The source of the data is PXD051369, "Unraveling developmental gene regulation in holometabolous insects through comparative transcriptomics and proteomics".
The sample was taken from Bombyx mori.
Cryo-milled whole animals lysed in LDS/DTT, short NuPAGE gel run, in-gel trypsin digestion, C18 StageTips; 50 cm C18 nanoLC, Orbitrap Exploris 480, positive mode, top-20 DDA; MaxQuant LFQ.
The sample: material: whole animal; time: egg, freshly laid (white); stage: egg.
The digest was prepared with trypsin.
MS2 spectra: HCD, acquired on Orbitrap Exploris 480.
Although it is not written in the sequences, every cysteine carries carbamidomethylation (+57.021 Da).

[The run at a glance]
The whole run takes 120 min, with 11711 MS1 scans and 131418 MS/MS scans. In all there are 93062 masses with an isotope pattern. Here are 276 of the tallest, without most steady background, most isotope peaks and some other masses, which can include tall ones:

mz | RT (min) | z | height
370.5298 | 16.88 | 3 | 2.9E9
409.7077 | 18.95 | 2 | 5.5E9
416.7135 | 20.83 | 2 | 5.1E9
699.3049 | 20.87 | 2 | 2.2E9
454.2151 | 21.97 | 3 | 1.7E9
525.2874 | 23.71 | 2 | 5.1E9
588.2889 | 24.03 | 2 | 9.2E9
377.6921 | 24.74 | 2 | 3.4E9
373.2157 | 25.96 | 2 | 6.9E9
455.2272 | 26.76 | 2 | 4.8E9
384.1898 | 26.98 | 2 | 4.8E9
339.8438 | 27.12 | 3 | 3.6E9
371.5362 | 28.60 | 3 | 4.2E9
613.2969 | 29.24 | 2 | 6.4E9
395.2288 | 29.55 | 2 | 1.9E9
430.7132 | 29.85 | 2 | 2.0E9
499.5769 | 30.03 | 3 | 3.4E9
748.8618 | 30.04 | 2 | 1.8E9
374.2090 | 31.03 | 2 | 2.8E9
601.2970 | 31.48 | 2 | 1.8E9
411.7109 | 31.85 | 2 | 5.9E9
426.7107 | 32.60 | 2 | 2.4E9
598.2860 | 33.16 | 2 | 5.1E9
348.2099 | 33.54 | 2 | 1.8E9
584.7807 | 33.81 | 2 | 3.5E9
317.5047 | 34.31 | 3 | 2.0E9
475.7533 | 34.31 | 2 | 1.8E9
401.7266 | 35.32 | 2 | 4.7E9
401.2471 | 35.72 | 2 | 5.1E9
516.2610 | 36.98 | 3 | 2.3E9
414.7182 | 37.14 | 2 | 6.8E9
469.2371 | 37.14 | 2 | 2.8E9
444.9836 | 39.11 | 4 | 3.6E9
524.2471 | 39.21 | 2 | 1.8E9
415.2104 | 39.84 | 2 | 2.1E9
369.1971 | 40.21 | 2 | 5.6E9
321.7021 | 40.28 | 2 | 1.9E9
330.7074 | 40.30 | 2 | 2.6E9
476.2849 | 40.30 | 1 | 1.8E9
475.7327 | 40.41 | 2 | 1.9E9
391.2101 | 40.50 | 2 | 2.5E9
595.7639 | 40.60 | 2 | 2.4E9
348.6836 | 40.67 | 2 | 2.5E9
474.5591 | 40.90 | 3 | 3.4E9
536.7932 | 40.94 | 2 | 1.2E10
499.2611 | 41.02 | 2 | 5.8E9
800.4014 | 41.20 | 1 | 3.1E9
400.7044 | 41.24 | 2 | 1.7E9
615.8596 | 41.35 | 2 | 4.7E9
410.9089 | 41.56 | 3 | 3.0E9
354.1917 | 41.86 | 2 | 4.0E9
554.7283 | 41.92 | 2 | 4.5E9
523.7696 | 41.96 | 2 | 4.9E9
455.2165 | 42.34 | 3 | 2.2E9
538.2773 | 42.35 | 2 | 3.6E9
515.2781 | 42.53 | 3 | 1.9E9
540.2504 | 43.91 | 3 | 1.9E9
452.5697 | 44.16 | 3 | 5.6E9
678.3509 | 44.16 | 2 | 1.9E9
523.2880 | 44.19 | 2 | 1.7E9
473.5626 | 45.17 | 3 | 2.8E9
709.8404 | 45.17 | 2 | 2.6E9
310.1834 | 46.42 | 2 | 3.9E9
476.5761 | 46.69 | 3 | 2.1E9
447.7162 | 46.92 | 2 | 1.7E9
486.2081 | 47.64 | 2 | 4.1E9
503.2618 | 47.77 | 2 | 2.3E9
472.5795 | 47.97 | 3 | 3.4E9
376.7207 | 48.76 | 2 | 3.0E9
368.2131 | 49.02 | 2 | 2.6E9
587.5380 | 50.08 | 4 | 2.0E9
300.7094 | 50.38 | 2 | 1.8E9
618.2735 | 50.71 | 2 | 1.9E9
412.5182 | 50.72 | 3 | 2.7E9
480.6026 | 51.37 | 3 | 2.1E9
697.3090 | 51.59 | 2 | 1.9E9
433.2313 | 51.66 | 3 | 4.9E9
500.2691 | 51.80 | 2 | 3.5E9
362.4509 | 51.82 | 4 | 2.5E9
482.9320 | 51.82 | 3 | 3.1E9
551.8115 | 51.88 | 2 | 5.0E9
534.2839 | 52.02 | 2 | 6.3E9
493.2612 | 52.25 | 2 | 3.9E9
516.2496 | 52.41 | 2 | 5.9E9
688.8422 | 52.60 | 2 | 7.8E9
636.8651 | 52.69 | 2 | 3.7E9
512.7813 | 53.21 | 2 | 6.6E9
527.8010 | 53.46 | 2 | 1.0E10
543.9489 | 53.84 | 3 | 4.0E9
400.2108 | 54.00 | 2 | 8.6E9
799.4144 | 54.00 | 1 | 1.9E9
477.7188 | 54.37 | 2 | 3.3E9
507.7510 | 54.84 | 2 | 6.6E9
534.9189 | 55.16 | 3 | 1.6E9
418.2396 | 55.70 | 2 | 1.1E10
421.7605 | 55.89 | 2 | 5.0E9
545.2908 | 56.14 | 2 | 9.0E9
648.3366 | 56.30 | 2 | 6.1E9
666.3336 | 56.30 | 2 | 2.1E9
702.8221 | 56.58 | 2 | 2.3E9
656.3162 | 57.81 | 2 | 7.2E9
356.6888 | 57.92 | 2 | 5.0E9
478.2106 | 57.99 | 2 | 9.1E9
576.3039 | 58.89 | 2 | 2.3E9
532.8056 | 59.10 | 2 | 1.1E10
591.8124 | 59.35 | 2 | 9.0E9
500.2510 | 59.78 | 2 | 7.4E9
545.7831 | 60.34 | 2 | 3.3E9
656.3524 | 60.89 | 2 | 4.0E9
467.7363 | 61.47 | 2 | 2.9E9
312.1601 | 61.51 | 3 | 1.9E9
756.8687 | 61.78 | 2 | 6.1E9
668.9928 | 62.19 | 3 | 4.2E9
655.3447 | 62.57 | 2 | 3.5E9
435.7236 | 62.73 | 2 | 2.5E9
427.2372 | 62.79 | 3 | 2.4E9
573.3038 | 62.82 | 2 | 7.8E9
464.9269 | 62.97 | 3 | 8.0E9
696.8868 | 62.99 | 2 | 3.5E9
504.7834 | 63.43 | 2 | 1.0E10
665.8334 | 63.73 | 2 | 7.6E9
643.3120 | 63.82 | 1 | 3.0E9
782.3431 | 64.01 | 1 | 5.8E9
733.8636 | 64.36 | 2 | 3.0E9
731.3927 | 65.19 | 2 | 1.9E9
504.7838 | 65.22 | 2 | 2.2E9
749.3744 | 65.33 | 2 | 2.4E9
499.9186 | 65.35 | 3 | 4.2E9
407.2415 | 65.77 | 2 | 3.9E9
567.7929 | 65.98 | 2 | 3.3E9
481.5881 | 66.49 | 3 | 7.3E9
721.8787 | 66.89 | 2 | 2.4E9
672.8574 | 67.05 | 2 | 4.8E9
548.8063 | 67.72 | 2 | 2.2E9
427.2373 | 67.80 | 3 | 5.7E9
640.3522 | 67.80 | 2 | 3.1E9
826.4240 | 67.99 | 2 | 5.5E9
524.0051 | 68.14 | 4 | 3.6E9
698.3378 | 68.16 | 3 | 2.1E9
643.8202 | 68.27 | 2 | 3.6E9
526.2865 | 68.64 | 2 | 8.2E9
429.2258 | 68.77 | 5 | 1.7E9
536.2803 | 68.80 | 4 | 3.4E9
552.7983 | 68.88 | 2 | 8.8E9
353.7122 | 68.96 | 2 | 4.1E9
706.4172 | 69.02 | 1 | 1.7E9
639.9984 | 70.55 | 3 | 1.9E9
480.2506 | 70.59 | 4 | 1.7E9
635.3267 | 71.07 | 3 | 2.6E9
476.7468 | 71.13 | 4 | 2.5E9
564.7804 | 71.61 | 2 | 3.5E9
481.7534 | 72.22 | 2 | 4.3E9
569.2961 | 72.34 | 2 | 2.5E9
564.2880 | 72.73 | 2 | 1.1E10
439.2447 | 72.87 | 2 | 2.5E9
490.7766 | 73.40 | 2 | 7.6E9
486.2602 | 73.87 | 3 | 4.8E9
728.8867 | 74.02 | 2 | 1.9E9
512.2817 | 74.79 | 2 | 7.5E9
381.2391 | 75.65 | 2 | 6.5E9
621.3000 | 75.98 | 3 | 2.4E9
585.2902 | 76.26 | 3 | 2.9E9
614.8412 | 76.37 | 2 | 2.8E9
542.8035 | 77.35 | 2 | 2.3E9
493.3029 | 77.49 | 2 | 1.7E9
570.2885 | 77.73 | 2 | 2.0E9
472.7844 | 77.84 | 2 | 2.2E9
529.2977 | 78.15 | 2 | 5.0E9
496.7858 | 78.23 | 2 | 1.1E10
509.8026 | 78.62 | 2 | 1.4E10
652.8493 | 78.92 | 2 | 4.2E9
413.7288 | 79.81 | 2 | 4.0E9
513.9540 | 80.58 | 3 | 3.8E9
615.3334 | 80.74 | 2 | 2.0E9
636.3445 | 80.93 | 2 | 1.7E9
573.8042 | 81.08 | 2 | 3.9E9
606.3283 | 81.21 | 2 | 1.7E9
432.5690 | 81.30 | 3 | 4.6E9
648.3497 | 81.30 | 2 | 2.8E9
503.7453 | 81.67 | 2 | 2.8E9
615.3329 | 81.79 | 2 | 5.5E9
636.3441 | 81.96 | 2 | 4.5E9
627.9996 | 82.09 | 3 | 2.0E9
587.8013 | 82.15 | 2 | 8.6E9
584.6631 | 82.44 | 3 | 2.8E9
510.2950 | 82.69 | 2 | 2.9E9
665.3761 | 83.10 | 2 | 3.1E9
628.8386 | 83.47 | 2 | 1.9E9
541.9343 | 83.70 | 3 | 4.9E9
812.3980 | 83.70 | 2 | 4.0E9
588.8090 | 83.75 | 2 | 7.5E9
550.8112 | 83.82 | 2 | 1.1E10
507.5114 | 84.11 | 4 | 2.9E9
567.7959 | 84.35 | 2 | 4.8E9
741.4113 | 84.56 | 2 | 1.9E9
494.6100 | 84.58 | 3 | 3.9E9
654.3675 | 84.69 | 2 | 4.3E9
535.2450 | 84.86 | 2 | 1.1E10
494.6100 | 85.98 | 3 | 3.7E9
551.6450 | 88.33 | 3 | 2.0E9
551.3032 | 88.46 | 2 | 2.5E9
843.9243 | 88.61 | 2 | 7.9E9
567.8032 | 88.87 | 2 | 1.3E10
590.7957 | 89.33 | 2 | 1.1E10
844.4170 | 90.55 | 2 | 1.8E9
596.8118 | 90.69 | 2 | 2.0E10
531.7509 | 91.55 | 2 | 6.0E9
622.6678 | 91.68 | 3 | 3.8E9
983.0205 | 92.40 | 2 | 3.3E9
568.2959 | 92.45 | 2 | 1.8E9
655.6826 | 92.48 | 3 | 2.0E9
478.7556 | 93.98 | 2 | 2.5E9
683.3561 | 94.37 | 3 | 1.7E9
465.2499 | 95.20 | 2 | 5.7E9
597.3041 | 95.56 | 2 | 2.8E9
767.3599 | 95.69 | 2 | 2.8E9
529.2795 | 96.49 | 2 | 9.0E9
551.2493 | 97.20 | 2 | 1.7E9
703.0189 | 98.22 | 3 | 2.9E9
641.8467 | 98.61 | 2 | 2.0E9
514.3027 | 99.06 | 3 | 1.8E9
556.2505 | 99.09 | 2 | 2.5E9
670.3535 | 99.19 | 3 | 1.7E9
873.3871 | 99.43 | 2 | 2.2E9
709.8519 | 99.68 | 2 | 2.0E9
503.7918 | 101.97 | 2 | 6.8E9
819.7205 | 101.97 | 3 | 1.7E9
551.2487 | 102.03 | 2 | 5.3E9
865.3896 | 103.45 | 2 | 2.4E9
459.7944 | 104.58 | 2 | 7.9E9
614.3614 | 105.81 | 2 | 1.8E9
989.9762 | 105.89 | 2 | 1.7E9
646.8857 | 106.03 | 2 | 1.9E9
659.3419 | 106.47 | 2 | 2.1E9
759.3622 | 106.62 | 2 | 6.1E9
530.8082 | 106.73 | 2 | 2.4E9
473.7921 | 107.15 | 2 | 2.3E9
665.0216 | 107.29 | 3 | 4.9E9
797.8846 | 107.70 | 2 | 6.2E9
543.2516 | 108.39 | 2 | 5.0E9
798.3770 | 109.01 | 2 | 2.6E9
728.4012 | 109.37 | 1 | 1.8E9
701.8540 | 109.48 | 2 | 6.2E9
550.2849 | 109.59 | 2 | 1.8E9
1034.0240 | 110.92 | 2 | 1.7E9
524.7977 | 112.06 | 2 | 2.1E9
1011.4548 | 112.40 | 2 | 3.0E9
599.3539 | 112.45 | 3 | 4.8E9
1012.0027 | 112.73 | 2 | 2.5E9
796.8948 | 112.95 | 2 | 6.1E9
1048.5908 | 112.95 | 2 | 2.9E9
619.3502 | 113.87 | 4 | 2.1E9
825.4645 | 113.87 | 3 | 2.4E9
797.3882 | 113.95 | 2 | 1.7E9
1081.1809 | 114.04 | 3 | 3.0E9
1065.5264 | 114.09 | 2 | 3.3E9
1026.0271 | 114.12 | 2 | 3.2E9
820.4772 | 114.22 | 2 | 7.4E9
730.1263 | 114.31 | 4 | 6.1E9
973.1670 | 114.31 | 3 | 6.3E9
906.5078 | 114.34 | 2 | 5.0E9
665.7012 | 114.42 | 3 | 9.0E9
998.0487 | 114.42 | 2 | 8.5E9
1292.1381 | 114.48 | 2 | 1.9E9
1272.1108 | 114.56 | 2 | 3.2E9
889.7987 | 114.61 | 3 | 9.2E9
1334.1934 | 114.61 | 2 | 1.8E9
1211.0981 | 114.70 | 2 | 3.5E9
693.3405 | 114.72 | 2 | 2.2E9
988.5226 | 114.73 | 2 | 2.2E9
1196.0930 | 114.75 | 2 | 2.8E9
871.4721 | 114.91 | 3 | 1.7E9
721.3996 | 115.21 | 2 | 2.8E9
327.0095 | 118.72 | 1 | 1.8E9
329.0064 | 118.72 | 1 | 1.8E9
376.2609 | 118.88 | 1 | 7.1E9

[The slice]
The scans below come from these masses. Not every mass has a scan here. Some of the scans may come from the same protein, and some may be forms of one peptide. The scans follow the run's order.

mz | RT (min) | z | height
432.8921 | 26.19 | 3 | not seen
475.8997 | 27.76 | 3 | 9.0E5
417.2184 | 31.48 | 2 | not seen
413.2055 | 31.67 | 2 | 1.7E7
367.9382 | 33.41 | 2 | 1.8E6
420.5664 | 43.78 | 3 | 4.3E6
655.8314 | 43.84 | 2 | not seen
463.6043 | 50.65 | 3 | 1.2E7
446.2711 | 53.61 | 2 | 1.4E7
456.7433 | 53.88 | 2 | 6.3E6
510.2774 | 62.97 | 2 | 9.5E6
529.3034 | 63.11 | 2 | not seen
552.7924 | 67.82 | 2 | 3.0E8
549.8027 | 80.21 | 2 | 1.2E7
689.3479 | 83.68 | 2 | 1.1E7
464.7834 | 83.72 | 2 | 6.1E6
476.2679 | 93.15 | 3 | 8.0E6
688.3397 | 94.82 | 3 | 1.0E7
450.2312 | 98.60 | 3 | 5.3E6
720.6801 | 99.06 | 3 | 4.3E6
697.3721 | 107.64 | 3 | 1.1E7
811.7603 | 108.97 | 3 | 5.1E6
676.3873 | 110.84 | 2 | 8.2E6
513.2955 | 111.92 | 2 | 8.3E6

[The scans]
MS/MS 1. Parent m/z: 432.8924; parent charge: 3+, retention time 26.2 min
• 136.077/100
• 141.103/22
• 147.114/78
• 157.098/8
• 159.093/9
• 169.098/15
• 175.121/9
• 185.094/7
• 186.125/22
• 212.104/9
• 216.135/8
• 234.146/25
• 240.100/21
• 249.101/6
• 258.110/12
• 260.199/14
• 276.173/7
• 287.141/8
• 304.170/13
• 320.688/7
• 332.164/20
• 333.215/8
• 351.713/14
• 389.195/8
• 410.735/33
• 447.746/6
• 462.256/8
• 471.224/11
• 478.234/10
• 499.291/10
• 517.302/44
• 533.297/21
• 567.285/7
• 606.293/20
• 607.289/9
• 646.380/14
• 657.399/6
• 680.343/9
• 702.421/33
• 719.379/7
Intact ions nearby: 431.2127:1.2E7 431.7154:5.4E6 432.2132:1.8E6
Annotated peaks: y1 +K 147.114, y2 +S 234.146, y3 +V 333.215, y4 +E 462.256, y5 +A 533.297, y6 +I 646.380, b2 +EQ 258.110, y2-18 216.135, b2-18 240.100
Proposed peptides:
- EQQQHIAEVSK (prob. 0.99)

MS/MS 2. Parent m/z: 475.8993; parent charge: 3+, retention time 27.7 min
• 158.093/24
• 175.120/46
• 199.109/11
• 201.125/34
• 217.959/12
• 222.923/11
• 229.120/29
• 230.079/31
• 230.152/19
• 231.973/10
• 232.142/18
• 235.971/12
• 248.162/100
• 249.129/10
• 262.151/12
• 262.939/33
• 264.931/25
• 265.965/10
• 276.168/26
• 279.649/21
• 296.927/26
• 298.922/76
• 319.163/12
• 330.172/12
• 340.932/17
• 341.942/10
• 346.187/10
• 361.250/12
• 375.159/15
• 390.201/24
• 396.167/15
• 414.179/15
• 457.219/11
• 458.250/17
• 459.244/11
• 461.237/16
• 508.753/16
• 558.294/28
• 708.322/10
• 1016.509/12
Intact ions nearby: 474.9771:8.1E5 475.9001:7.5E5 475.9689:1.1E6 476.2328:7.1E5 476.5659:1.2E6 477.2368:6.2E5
Annotated peaks: y3 +GDK 319.163, y4 +A 390.201, y5 +A 461.237, y6 +P 558.294, y6^2+ 279.649, b3 +EFH 414.179, b3-18 396.167
Proposed peptides:
- EFHPDKNPAAGDK (prob. 0.90)

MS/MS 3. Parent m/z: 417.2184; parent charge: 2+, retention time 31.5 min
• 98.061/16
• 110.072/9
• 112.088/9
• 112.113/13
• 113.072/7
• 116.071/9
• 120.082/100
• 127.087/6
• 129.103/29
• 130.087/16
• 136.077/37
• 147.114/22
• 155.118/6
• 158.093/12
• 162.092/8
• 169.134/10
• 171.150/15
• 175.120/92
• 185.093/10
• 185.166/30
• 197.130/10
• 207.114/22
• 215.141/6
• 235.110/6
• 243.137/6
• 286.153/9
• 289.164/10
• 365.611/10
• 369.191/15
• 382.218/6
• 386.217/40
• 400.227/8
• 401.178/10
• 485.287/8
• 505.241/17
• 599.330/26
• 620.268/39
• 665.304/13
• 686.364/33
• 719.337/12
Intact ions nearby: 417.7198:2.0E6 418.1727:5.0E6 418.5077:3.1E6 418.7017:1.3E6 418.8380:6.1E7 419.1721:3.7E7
Annotated peaks: y1 +R 175.120, y2 +N 289.164, y3 +P 386.217, y4 +V 485.287, y5 +N 599.330, y6 +S 686.364, b2 +FS 235.110, y1-17 158.093, y3-17 369.191, a2 207.114, internal VP-28 169.134, internal VP 197.130, imm R-17 112.088, imm F 120.082
Proposed peptides:
- FSNVPNR (prob. 0.99)

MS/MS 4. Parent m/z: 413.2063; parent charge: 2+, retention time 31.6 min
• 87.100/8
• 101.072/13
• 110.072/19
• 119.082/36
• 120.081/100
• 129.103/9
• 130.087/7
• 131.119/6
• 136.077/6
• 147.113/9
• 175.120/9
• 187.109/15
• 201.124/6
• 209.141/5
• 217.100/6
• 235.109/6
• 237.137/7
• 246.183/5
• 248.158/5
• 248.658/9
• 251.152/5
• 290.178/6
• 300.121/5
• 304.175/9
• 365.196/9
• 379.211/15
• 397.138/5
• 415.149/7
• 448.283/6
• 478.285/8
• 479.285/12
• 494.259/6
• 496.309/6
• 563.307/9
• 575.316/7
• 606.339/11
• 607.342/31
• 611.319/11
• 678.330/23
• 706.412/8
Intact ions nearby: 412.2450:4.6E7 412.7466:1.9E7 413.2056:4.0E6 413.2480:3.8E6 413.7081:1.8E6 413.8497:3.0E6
Annotated peaks: y1 +K 147.113, y2 +V 246.183, y4 +TT 448.283, y5 +D 563.307, y6 +D 678.330, y1-18 129.103, y1-17 130.087, a2 235.109, imm F 120.081
Proposed peptides:
- FDDTTVK (prob. 0.98)

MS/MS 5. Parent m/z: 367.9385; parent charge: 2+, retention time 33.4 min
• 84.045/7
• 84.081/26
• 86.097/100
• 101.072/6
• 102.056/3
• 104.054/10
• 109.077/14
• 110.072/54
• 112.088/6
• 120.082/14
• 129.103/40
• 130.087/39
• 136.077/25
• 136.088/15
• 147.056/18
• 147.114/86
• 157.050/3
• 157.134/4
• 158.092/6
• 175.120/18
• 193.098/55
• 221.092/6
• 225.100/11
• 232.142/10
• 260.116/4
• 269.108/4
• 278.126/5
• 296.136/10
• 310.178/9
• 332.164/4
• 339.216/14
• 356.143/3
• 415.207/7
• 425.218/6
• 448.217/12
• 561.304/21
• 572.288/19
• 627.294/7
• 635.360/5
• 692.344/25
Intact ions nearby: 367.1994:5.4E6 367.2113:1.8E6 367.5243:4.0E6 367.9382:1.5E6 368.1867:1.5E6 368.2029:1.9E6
Annotated peaks: none
Proposed peptides: not identified

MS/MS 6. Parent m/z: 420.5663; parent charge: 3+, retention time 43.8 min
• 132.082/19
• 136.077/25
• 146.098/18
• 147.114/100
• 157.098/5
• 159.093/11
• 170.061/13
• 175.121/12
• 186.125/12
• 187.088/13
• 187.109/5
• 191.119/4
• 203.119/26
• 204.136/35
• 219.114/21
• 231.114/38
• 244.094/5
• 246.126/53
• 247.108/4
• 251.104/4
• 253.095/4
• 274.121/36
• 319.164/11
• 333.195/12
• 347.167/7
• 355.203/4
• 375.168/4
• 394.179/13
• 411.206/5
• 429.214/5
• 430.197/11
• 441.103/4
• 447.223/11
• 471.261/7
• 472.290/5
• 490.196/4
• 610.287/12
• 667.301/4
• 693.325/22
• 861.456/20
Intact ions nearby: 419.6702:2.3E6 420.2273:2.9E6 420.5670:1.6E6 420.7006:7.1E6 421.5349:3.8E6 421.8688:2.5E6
Annotated peaks: y1 +K 147.114, y3 +SC 394.179, y8 861.456, b2 +GV 157.098, b5-18^2+ 191.119, a3 186.125
Proposed peptides:
- GVGGKPGSLISCK (prob. 0.90)

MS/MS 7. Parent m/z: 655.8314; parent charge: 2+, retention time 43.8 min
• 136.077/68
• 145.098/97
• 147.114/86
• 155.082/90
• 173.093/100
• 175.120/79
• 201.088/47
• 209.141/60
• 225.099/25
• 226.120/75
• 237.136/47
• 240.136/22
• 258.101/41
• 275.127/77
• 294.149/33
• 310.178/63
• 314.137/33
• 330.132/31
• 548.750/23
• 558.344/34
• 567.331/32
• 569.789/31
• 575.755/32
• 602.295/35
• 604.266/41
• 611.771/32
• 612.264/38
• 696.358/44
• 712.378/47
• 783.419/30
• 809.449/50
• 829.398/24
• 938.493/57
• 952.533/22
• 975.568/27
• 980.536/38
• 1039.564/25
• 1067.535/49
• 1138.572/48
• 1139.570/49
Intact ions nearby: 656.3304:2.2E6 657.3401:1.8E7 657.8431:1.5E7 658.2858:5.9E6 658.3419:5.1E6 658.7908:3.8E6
Annotated peaks: y1 +K 147.114, y2 +Y 310.178, y5 +EKE 696.358, y6 +I 809.449, y7 +E 938.493, y8 +E 1067.535, y9 +A 1138.572, y9^2+ 569.789, b2 +AT 173.093, b2-18 155.082, b3-18 226.120, a2 145.098, internal AE 201.088, internal AEE 330.132, imm Y 136.077, y9 isotope 1139.570
Proposed peptides:
- ATAEEIEKEYK (prob. 0.99)

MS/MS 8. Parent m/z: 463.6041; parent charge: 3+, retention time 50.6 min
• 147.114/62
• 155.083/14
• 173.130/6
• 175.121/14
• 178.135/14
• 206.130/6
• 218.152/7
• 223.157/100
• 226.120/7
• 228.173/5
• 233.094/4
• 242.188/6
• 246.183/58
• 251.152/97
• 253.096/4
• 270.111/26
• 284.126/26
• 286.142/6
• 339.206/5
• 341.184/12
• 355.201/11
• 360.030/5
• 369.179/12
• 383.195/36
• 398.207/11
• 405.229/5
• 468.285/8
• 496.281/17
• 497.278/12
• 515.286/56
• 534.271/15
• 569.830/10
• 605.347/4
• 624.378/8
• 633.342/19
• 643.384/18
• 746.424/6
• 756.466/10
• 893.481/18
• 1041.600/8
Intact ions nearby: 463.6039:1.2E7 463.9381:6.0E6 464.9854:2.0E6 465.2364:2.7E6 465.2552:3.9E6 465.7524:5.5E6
Annotated peaks: y1 +K 147.114, y2 +V 246.183, y5 +PGD 515.286, y6 +K 643.384, y7 +I 756.466, y10 +GEV 1041.600, y11^2+ +P 569.830, b2 +HL 251.152, b4 +PG 405.229, b5 +E 534.271, b6 +V 633.342, b7 +I 746.424, y2-18 228.173, y5-18 497.278, a2 223.157, a6 605.347, internal PG 155.083, internal IK 242.188, internal PGD 270.111, internal PGE 284.126, internal GEV 286.142, internal PGDV 369.179, internal PGEV 383.195, internal KPGD 398.207, internal PGEVI 496.281, internal PGEVIK 624.378
Proposed peptides:
- HLPGEVIKPGDVK (prob. 0.99)

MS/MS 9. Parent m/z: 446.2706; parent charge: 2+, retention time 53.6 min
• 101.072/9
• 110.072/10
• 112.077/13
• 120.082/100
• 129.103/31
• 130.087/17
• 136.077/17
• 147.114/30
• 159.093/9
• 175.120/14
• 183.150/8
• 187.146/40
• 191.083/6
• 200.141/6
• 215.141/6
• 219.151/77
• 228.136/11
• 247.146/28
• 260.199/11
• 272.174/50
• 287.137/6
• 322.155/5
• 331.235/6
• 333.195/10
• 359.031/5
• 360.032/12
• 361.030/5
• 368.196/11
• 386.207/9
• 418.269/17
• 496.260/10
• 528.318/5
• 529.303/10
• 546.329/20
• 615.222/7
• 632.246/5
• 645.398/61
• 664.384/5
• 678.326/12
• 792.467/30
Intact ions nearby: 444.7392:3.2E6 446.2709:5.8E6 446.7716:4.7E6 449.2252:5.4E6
Annotated peaks: y1 +K 147.114, y2 +I 260.199, y3 +A 331.235, y4 +S 418.269, y5 +Q 546.329, y6 +V 645.398, y7 +F 792.467, b2 +VF 247.146, y1-18 129.103, y1-17 130.087, y5-18 528.318, y5-17 529.303, a2 219.151, internal VQ-28 200.141, internal VQ 228.136, internal QSA 287.137, internal VQSA 386.207, imm Q 101.072, imm F 120.082
Proposed peptides:
- VFVQSAIK (prob. 0.99)

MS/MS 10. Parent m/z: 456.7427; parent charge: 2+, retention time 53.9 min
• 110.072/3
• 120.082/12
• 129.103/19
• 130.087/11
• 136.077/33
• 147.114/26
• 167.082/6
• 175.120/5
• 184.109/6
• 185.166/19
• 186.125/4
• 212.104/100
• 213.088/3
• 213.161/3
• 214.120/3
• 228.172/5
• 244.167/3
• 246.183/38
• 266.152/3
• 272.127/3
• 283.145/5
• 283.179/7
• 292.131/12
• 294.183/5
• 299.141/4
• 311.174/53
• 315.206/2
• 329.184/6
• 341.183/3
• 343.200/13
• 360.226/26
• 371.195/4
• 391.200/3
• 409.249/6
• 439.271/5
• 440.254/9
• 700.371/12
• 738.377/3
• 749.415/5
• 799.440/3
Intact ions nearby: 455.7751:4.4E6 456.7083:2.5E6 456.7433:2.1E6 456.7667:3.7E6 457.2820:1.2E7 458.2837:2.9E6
Annotated peaks: none
Proposed peptides: unidentified

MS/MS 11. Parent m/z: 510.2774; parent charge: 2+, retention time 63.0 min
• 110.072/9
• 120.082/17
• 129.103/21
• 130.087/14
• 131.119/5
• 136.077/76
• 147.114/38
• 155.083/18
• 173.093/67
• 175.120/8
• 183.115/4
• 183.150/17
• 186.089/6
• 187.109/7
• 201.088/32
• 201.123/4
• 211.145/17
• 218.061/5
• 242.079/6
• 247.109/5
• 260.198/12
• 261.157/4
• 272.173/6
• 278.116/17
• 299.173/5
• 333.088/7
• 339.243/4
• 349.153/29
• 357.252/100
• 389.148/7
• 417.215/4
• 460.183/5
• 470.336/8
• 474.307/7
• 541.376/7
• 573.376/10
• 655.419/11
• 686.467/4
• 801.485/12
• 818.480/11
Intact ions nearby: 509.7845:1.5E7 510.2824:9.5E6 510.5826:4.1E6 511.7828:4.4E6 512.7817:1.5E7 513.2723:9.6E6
Annotated peaks: y1 +R 175.120, y4 +LVS 474.307, y5 +V 573.376, y6 +I 686.467, y7 +D 801.485, b2 +GC 218.061, b3 +D 333.088
Proposed peptides:
- GCDIVLVSR selected as M+1 (prob. 0.85)

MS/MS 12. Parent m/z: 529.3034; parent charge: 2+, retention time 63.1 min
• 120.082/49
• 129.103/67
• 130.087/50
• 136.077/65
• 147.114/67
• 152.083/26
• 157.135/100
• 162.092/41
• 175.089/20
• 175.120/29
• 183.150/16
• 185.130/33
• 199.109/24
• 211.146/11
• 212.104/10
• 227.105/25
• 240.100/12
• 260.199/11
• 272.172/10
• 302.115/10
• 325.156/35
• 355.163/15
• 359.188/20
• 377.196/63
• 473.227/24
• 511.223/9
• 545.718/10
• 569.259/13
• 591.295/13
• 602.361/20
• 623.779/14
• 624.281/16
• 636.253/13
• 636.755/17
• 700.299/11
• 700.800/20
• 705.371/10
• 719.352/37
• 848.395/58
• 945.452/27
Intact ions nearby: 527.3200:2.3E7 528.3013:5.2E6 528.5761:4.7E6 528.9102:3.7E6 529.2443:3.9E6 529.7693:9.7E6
Annotated peaks: y1 +K 147.114, y2 +L 260.199, y6 602.361, y1-18 129.103, y1-17 130.087, b2-18 240.100
Proposed peptides:
- QEVVGVDALK (prob. 0.90)

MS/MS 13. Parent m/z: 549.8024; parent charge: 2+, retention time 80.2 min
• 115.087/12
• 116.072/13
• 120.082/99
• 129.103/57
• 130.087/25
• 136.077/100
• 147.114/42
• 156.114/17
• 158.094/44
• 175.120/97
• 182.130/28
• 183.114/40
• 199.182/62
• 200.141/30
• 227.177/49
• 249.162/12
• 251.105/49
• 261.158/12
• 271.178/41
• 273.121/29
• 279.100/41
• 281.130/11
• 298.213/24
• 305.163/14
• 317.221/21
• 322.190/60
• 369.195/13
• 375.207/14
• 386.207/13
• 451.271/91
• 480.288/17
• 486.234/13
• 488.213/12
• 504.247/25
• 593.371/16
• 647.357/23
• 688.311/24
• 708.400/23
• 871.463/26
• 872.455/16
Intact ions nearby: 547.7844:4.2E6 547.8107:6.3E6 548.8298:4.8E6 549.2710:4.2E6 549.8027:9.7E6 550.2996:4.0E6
Annotated peaks: y1 +K 147.114, y3 +GL 317.221, y4 +Y 480.288, y5 +L 593.371, y6 +D 708.400, y7 +Y 871.463, y1-18 129.103, y1-17 130.087, b4-18 488.213, a2 200.141, imm Y 136.077
Proposed peptides:
- QVYDLYGLK (prob. 0.90)

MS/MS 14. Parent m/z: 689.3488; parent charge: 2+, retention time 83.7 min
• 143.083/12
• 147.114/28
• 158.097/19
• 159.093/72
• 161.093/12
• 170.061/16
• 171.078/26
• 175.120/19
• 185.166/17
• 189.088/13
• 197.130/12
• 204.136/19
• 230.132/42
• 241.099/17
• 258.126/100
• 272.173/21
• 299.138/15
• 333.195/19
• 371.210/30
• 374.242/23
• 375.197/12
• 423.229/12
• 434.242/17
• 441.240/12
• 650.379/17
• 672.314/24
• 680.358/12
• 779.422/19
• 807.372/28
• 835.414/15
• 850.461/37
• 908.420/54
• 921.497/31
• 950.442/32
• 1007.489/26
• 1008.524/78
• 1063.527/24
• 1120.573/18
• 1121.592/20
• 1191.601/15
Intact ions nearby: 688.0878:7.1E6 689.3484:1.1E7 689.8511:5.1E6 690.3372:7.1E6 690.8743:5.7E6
Annotated peaks: y1 +K 147.114, y2 +G 204.136, y4 +GI 374.242, y8 807.372, y9 +T 908.420, y10 +V 1007.489, y11 +L 1120.573, y12 +A 1191.601, b2 +WA 258.126, b3 +L 371.210, a2 230.132, imm W 159.093
Proposed peptides:
- WALVTGCTDGIGK (prob. 0.99)

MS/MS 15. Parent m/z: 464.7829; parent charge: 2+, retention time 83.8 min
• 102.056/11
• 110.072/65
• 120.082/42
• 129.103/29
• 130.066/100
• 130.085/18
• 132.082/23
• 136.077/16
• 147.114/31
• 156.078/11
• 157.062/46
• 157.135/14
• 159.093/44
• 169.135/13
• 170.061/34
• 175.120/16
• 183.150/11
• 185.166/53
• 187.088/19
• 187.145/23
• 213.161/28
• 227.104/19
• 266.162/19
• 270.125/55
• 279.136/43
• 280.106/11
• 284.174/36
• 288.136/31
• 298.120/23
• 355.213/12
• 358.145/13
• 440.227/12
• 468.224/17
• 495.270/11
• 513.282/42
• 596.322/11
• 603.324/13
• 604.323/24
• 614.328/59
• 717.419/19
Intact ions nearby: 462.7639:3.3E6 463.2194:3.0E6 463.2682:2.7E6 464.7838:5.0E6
Annotated peaks: y1 +K 147.114, y5 603.324, b2 +IV 213.161, y1-18 129.103, y1-17 130.085, a2 185.166, imm E 102.056
Proposed peptides:
- IVLPEMVK (prob. 0.90)

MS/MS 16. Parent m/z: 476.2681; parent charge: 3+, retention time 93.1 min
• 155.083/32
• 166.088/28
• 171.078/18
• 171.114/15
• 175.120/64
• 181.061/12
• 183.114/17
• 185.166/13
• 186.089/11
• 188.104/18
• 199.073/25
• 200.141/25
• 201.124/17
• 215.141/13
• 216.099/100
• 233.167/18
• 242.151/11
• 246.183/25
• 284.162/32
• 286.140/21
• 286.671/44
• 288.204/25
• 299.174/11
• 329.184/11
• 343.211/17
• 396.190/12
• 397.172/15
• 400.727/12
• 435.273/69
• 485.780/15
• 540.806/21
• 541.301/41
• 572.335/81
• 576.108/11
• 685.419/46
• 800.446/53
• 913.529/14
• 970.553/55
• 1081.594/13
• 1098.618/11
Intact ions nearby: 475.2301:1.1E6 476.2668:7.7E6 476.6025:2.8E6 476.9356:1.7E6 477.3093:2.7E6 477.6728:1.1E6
Annotated peaks: y1 +R 175.120, y2 +I 288.204, y3 +F 435.273, y4 +H 572.335, y4^2+ 286.671, y5 +I 685.419, y5^2+ 343.211, y6 +D 800.446, y6^2+ 400.727, y7 +L 913.529, y8 +G 970.553, y8^2+ 485.780, y9 +Q 1098.618, b2 +TN 216.099, b3 +I 329.184, y9-17 1081.594, y9-18^2+ 540.806, y9-17^2+ 541.301, b2-17 199.073, a2 188.104, internal GL 171.114, internal QG 186.089, internal IQ 242.151, internal GLD 286.140, internal IQG 299.174
Proposed peptides:
- TNIQGLDIHFIR (prob. 0.99)

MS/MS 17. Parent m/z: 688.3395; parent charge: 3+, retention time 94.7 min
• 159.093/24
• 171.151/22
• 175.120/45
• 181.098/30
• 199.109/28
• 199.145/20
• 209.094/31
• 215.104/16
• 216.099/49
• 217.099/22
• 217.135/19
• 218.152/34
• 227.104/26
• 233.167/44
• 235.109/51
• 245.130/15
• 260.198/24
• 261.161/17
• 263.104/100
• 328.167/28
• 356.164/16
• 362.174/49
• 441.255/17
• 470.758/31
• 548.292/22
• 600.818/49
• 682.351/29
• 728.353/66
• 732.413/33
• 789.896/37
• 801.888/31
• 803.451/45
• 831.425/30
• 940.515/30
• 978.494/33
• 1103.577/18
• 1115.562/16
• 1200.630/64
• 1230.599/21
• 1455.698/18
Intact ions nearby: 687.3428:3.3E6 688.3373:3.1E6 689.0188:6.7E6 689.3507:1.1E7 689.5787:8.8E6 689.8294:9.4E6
Annotated peaks: y2 +LK 260.198, y7 831.425, y8 +F 978.494, y9 +H 1115.562, y12 +PEN 1455.698, y12^2+ 728.353, y13^2+ +F 801.888, b2 +FD 263.104, b3 +V 362.174, a2 235.109
Proposed peptides:
- FDVVFPENHFANEEQLK (prob. 0.99)

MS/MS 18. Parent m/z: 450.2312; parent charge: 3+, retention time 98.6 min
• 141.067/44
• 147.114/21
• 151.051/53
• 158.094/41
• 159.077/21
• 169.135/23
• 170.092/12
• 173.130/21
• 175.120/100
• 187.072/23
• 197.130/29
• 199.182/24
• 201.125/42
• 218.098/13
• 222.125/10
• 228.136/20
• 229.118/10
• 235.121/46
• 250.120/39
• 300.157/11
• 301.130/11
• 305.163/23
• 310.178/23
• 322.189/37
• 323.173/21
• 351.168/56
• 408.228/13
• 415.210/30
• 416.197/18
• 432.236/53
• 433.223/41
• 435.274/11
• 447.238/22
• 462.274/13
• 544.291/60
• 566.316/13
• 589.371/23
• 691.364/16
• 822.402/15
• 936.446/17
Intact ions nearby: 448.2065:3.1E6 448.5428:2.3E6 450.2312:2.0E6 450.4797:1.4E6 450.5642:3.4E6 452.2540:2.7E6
Annotated peaks: y1 +K 147.114, y2 +Y 310.178, y3 +H 447.238, y4 +P 544.291, y5 +F 691.364, y6 +M 822.402, y7 +N 936.446, b2 +AD 187.072, b3 +L 300.157, a2 159.077
Proposed peptides:
- ADLLNMFPHYK (prob. 0.99)

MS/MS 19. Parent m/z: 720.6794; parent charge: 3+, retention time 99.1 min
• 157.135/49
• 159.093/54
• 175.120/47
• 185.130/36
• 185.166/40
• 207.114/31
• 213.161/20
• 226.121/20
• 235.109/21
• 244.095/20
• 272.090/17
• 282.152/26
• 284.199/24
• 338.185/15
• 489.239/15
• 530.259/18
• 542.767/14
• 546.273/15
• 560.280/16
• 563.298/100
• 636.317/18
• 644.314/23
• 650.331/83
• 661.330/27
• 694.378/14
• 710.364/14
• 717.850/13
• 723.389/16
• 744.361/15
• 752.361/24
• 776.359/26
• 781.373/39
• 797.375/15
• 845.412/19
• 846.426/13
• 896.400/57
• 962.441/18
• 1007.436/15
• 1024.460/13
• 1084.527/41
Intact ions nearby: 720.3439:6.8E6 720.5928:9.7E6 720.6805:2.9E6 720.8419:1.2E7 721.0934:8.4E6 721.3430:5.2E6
Annotated peaks: y1 +R 175.120, y4 +GQE 489.239, y5 +A 560.280, y6 +T 661.330, y7 +D 776.359, y8 +W 962.441, a2 235.109, imm W 159.093
Proposed peptides:
- FDDTTVKFEIWDTAGQER selected as M+2 (prob. 0.90)

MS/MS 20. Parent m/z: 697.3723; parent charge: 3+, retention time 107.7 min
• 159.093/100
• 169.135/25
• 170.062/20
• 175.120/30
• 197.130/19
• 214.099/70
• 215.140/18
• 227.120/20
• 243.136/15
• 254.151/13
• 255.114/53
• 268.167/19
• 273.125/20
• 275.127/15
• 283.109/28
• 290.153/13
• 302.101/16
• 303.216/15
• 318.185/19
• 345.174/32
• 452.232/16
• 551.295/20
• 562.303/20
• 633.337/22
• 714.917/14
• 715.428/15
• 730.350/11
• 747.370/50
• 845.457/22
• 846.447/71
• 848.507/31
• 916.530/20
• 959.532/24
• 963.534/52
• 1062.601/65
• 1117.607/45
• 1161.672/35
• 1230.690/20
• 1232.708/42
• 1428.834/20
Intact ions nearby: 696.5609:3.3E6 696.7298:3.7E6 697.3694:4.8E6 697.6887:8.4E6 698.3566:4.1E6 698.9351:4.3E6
Annotated peaks: y7 848.507, y8 +D 963.534, y9 +V 1062.601, y10 +V 1161.672, y11 +A 1232.708, y13 +PV 1428.834, y13^2+ 714.917, a2 345.174, internal PVA 268.167, imm W 159.093
Proposed peptides:
- WWGSGSPVAVVDTSIRPFK selected as M+1 (prob. 0.90)

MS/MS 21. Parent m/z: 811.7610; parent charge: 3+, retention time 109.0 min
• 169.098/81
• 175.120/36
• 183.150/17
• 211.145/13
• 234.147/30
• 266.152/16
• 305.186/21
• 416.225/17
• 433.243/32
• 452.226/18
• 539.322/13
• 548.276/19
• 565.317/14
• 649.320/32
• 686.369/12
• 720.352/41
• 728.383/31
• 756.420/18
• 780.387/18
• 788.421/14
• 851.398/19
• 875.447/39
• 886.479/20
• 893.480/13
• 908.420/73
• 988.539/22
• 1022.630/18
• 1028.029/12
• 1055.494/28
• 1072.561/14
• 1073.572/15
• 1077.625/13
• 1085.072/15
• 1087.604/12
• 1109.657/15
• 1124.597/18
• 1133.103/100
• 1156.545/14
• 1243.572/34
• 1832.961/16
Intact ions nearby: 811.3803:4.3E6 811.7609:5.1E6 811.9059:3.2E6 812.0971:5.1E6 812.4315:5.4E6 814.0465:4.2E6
Annotated peaks: y2 +SK 234.147, y3 +A 305.186, y4 +Q 433.243, y5 +D 548.276, y6 +T 649.320, y7 +A 720.352, y8 +M 851.398, y9 +G 908.420, y10 +F 1055.494, y11 +T 1156.545, y12 +S 1243.572, y19^2+ 1028.029, y21^2+ +PL 1133.103, b2 +AP 169.098, b3 +P 266.152, b10 1077.625, b10^2+ 539.322, internal PL-28 183.150, internal PL 211.145
Proposed peptides:
- APPLALRPNFISTFGMATDQASK (prob. 0.99)

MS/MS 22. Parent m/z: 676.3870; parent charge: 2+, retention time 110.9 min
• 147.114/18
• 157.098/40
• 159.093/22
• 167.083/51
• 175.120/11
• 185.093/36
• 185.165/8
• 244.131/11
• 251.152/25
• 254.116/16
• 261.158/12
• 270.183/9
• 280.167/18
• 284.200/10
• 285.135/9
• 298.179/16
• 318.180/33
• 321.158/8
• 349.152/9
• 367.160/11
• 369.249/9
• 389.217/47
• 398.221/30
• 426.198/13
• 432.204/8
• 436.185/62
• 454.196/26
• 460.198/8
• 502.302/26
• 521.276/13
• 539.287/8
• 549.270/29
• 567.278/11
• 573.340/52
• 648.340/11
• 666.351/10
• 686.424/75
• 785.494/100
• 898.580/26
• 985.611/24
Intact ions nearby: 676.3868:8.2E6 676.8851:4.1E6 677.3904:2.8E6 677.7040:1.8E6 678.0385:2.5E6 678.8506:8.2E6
Annotated peaks: y1 +K 147.114, y2 +N 261.158, y3 +G 318.180, y4 +A 389.217, y5 +L 502.302, y6 +A 573.340, y7 +I 686.424, y8 +V 785.494, y9 +I 898.580, y10 +S 985.611, b4 367.160, b5 +S 454.196, b6 +I 567.278, b7 +V 666.351, y2-17 244.131, b4-18 349.152, b5-18 436.185, b6-18 549.270, b7-18 648.340, a5 426.198, a6 539.287, internal SP-28 157.098, internal SP-18 167.083, internal SP 185.093, internal PSI-18 280.167, internal VIA 284.200, internal PSI 298.179, internal IALA 369.249
Proposed peptides:
- [-17.0265]-QASPSIVIALAGNK (prob. 0.98)

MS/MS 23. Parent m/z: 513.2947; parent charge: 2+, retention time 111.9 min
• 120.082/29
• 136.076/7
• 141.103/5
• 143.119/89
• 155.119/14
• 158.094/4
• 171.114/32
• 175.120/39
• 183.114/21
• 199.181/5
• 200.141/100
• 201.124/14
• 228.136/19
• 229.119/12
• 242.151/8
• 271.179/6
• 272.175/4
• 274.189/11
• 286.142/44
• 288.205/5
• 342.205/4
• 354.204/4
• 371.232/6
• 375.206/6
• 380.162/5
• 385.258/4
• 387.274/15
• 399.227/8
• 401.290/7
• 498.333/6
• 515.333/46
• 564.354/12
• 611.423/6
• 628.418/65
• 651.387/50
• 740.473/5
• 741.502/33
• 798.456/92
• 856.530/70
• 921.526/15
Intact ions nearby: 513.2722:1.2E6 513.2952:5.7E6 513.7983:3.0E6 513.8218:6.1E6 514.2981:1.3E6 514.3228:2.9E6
Annotated peaks: y1 +R 175.120, y2 +L 288.205, y3 +L 401.290, y4 +Y 564.354, y5 +S 651.387, y6 +F 798.456, b2 +NL 228.136, b3 +F 375.206, y1-17 158.094, y2-17 271.179, a2 200.141, imm F 120.082, imm Y 136.076
Proposed peptides:
- NLFSYLLR (prob. 0.99)

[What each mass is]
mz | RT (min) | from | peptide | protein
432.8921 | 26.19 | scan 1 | EQQQHIAEVSK | TUG ubiquitin-like domain-containing protein (A0A8R2GAD7)
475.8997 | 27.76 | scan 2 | EFHPDKNPAAGDK | DnaJ-1 (C7AQY9)
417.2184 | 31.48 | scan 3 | FSNVPNR | TUG ubiquitin-like domain-containing protein (A0A8R2GAD7)
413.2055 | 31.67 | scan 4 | FDDTTVK | small monomeric GTPase (Q19N36)
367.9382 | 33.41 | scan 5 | no label | -
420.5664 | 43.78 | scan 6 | GVGGKPGSLISCK | DnaJ-1 (C7AQY9)
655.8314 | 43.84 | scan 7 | ATAEEIEKEYK | Steroid dehydrogenase (A0A8R2QYZ4)
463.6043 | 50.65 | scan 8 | HLPGEVIKPGDVK | DnaJ-1 (C7AQY9)
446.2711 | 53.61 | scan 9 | VFVQSAIK | Steroid dehydrogenase (A0A8R2QYZ4)
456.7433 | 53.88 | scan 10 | no label | -
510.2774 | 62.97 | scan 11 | GCDIVLVSR selected as M+1 | Steroid dehydrogenase (A0A8R2QYZ4)
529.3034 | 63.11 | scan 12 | QEVVGVDALK | TUG ubiquitin-like domain-containing protein (A0A8R2GAD7)
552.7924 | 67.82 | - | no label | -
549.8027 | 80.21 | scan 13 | QVYDLYGLK | DnaJ-1 (C7AQY9)
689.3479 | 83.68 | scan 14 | WALVTGCTDGIGK | Steroid dehydrogenase (A0A8R2QYZ4)
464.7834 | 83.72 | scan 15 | IVLPEMVK | Steroid dehydrogenase (A0A8R2QYZ4)
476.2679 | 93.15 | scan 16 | TNIQGLDIHFIR | jheh-lp1
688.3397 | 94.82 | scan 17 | FDVVFPENHFANEEQLK | DnaJ-1 (C7AQY9)
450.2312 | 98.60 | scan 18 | ADLLNMFPHYK | jheh-lp1
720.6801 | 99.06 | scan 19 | FDDTTVKFEIWDTAGQER selected as M+2 | small monomeric GTPase (Q19N36)
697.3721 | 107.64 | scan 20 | WWGSGSPVAVVDTSIRPFK selected as M+1 | jheh-lp1
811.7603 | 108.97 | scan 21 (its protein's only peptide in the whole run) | APPLALRPNFISTFGMATDQASK | Ragulator complex protein LAMTOR3 homolog (A0A8R1WFP4) (rests on one peptide)
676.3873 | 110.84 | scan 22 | [-17.0265]-QASPSIVIALAGNK | small monomeric GTPase (Q19N36)
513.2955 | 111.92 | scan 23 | NLFSYLLR | jheh-lp1

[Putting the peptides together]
- Scans 1, 3 and 12: 3 peptides of TUG ubiquitin-like domain-containing protein (A0A8R2GAD7). These scans cover residues 60-66, 130-139 and 228-238 of its 505 residues.
- Scans 2, 6, 8, 13 and 17: 5 peptides of DnaJ-1 (C7AQY9). These scans cover residues 31-43, 61-69, 146-158, 296-308 and 331-347 of its 408 residues.
- Scans 4, 19 and 22: 3 peptides of small monomeric GTPase (733058, Q19N36). These scans cover residues 66-83 and 123-136 of its 213 residues.
- Scans 7, 9, 11, 14 and 15: 5 peptides of Steroid dehydrogenase (A0A8R2QYZ4). These scans cover residues 49-61, 71-79, 86-96, 169-176 and 252-259 of its 315 residues.
- Scans 16, 18, 20 and 23: 4 peptides of Epoxide hydrolase (jheh-lp1, C6KWM5). These scans cover residues 35-53, 109-131 and 283-290 of its 460 residues.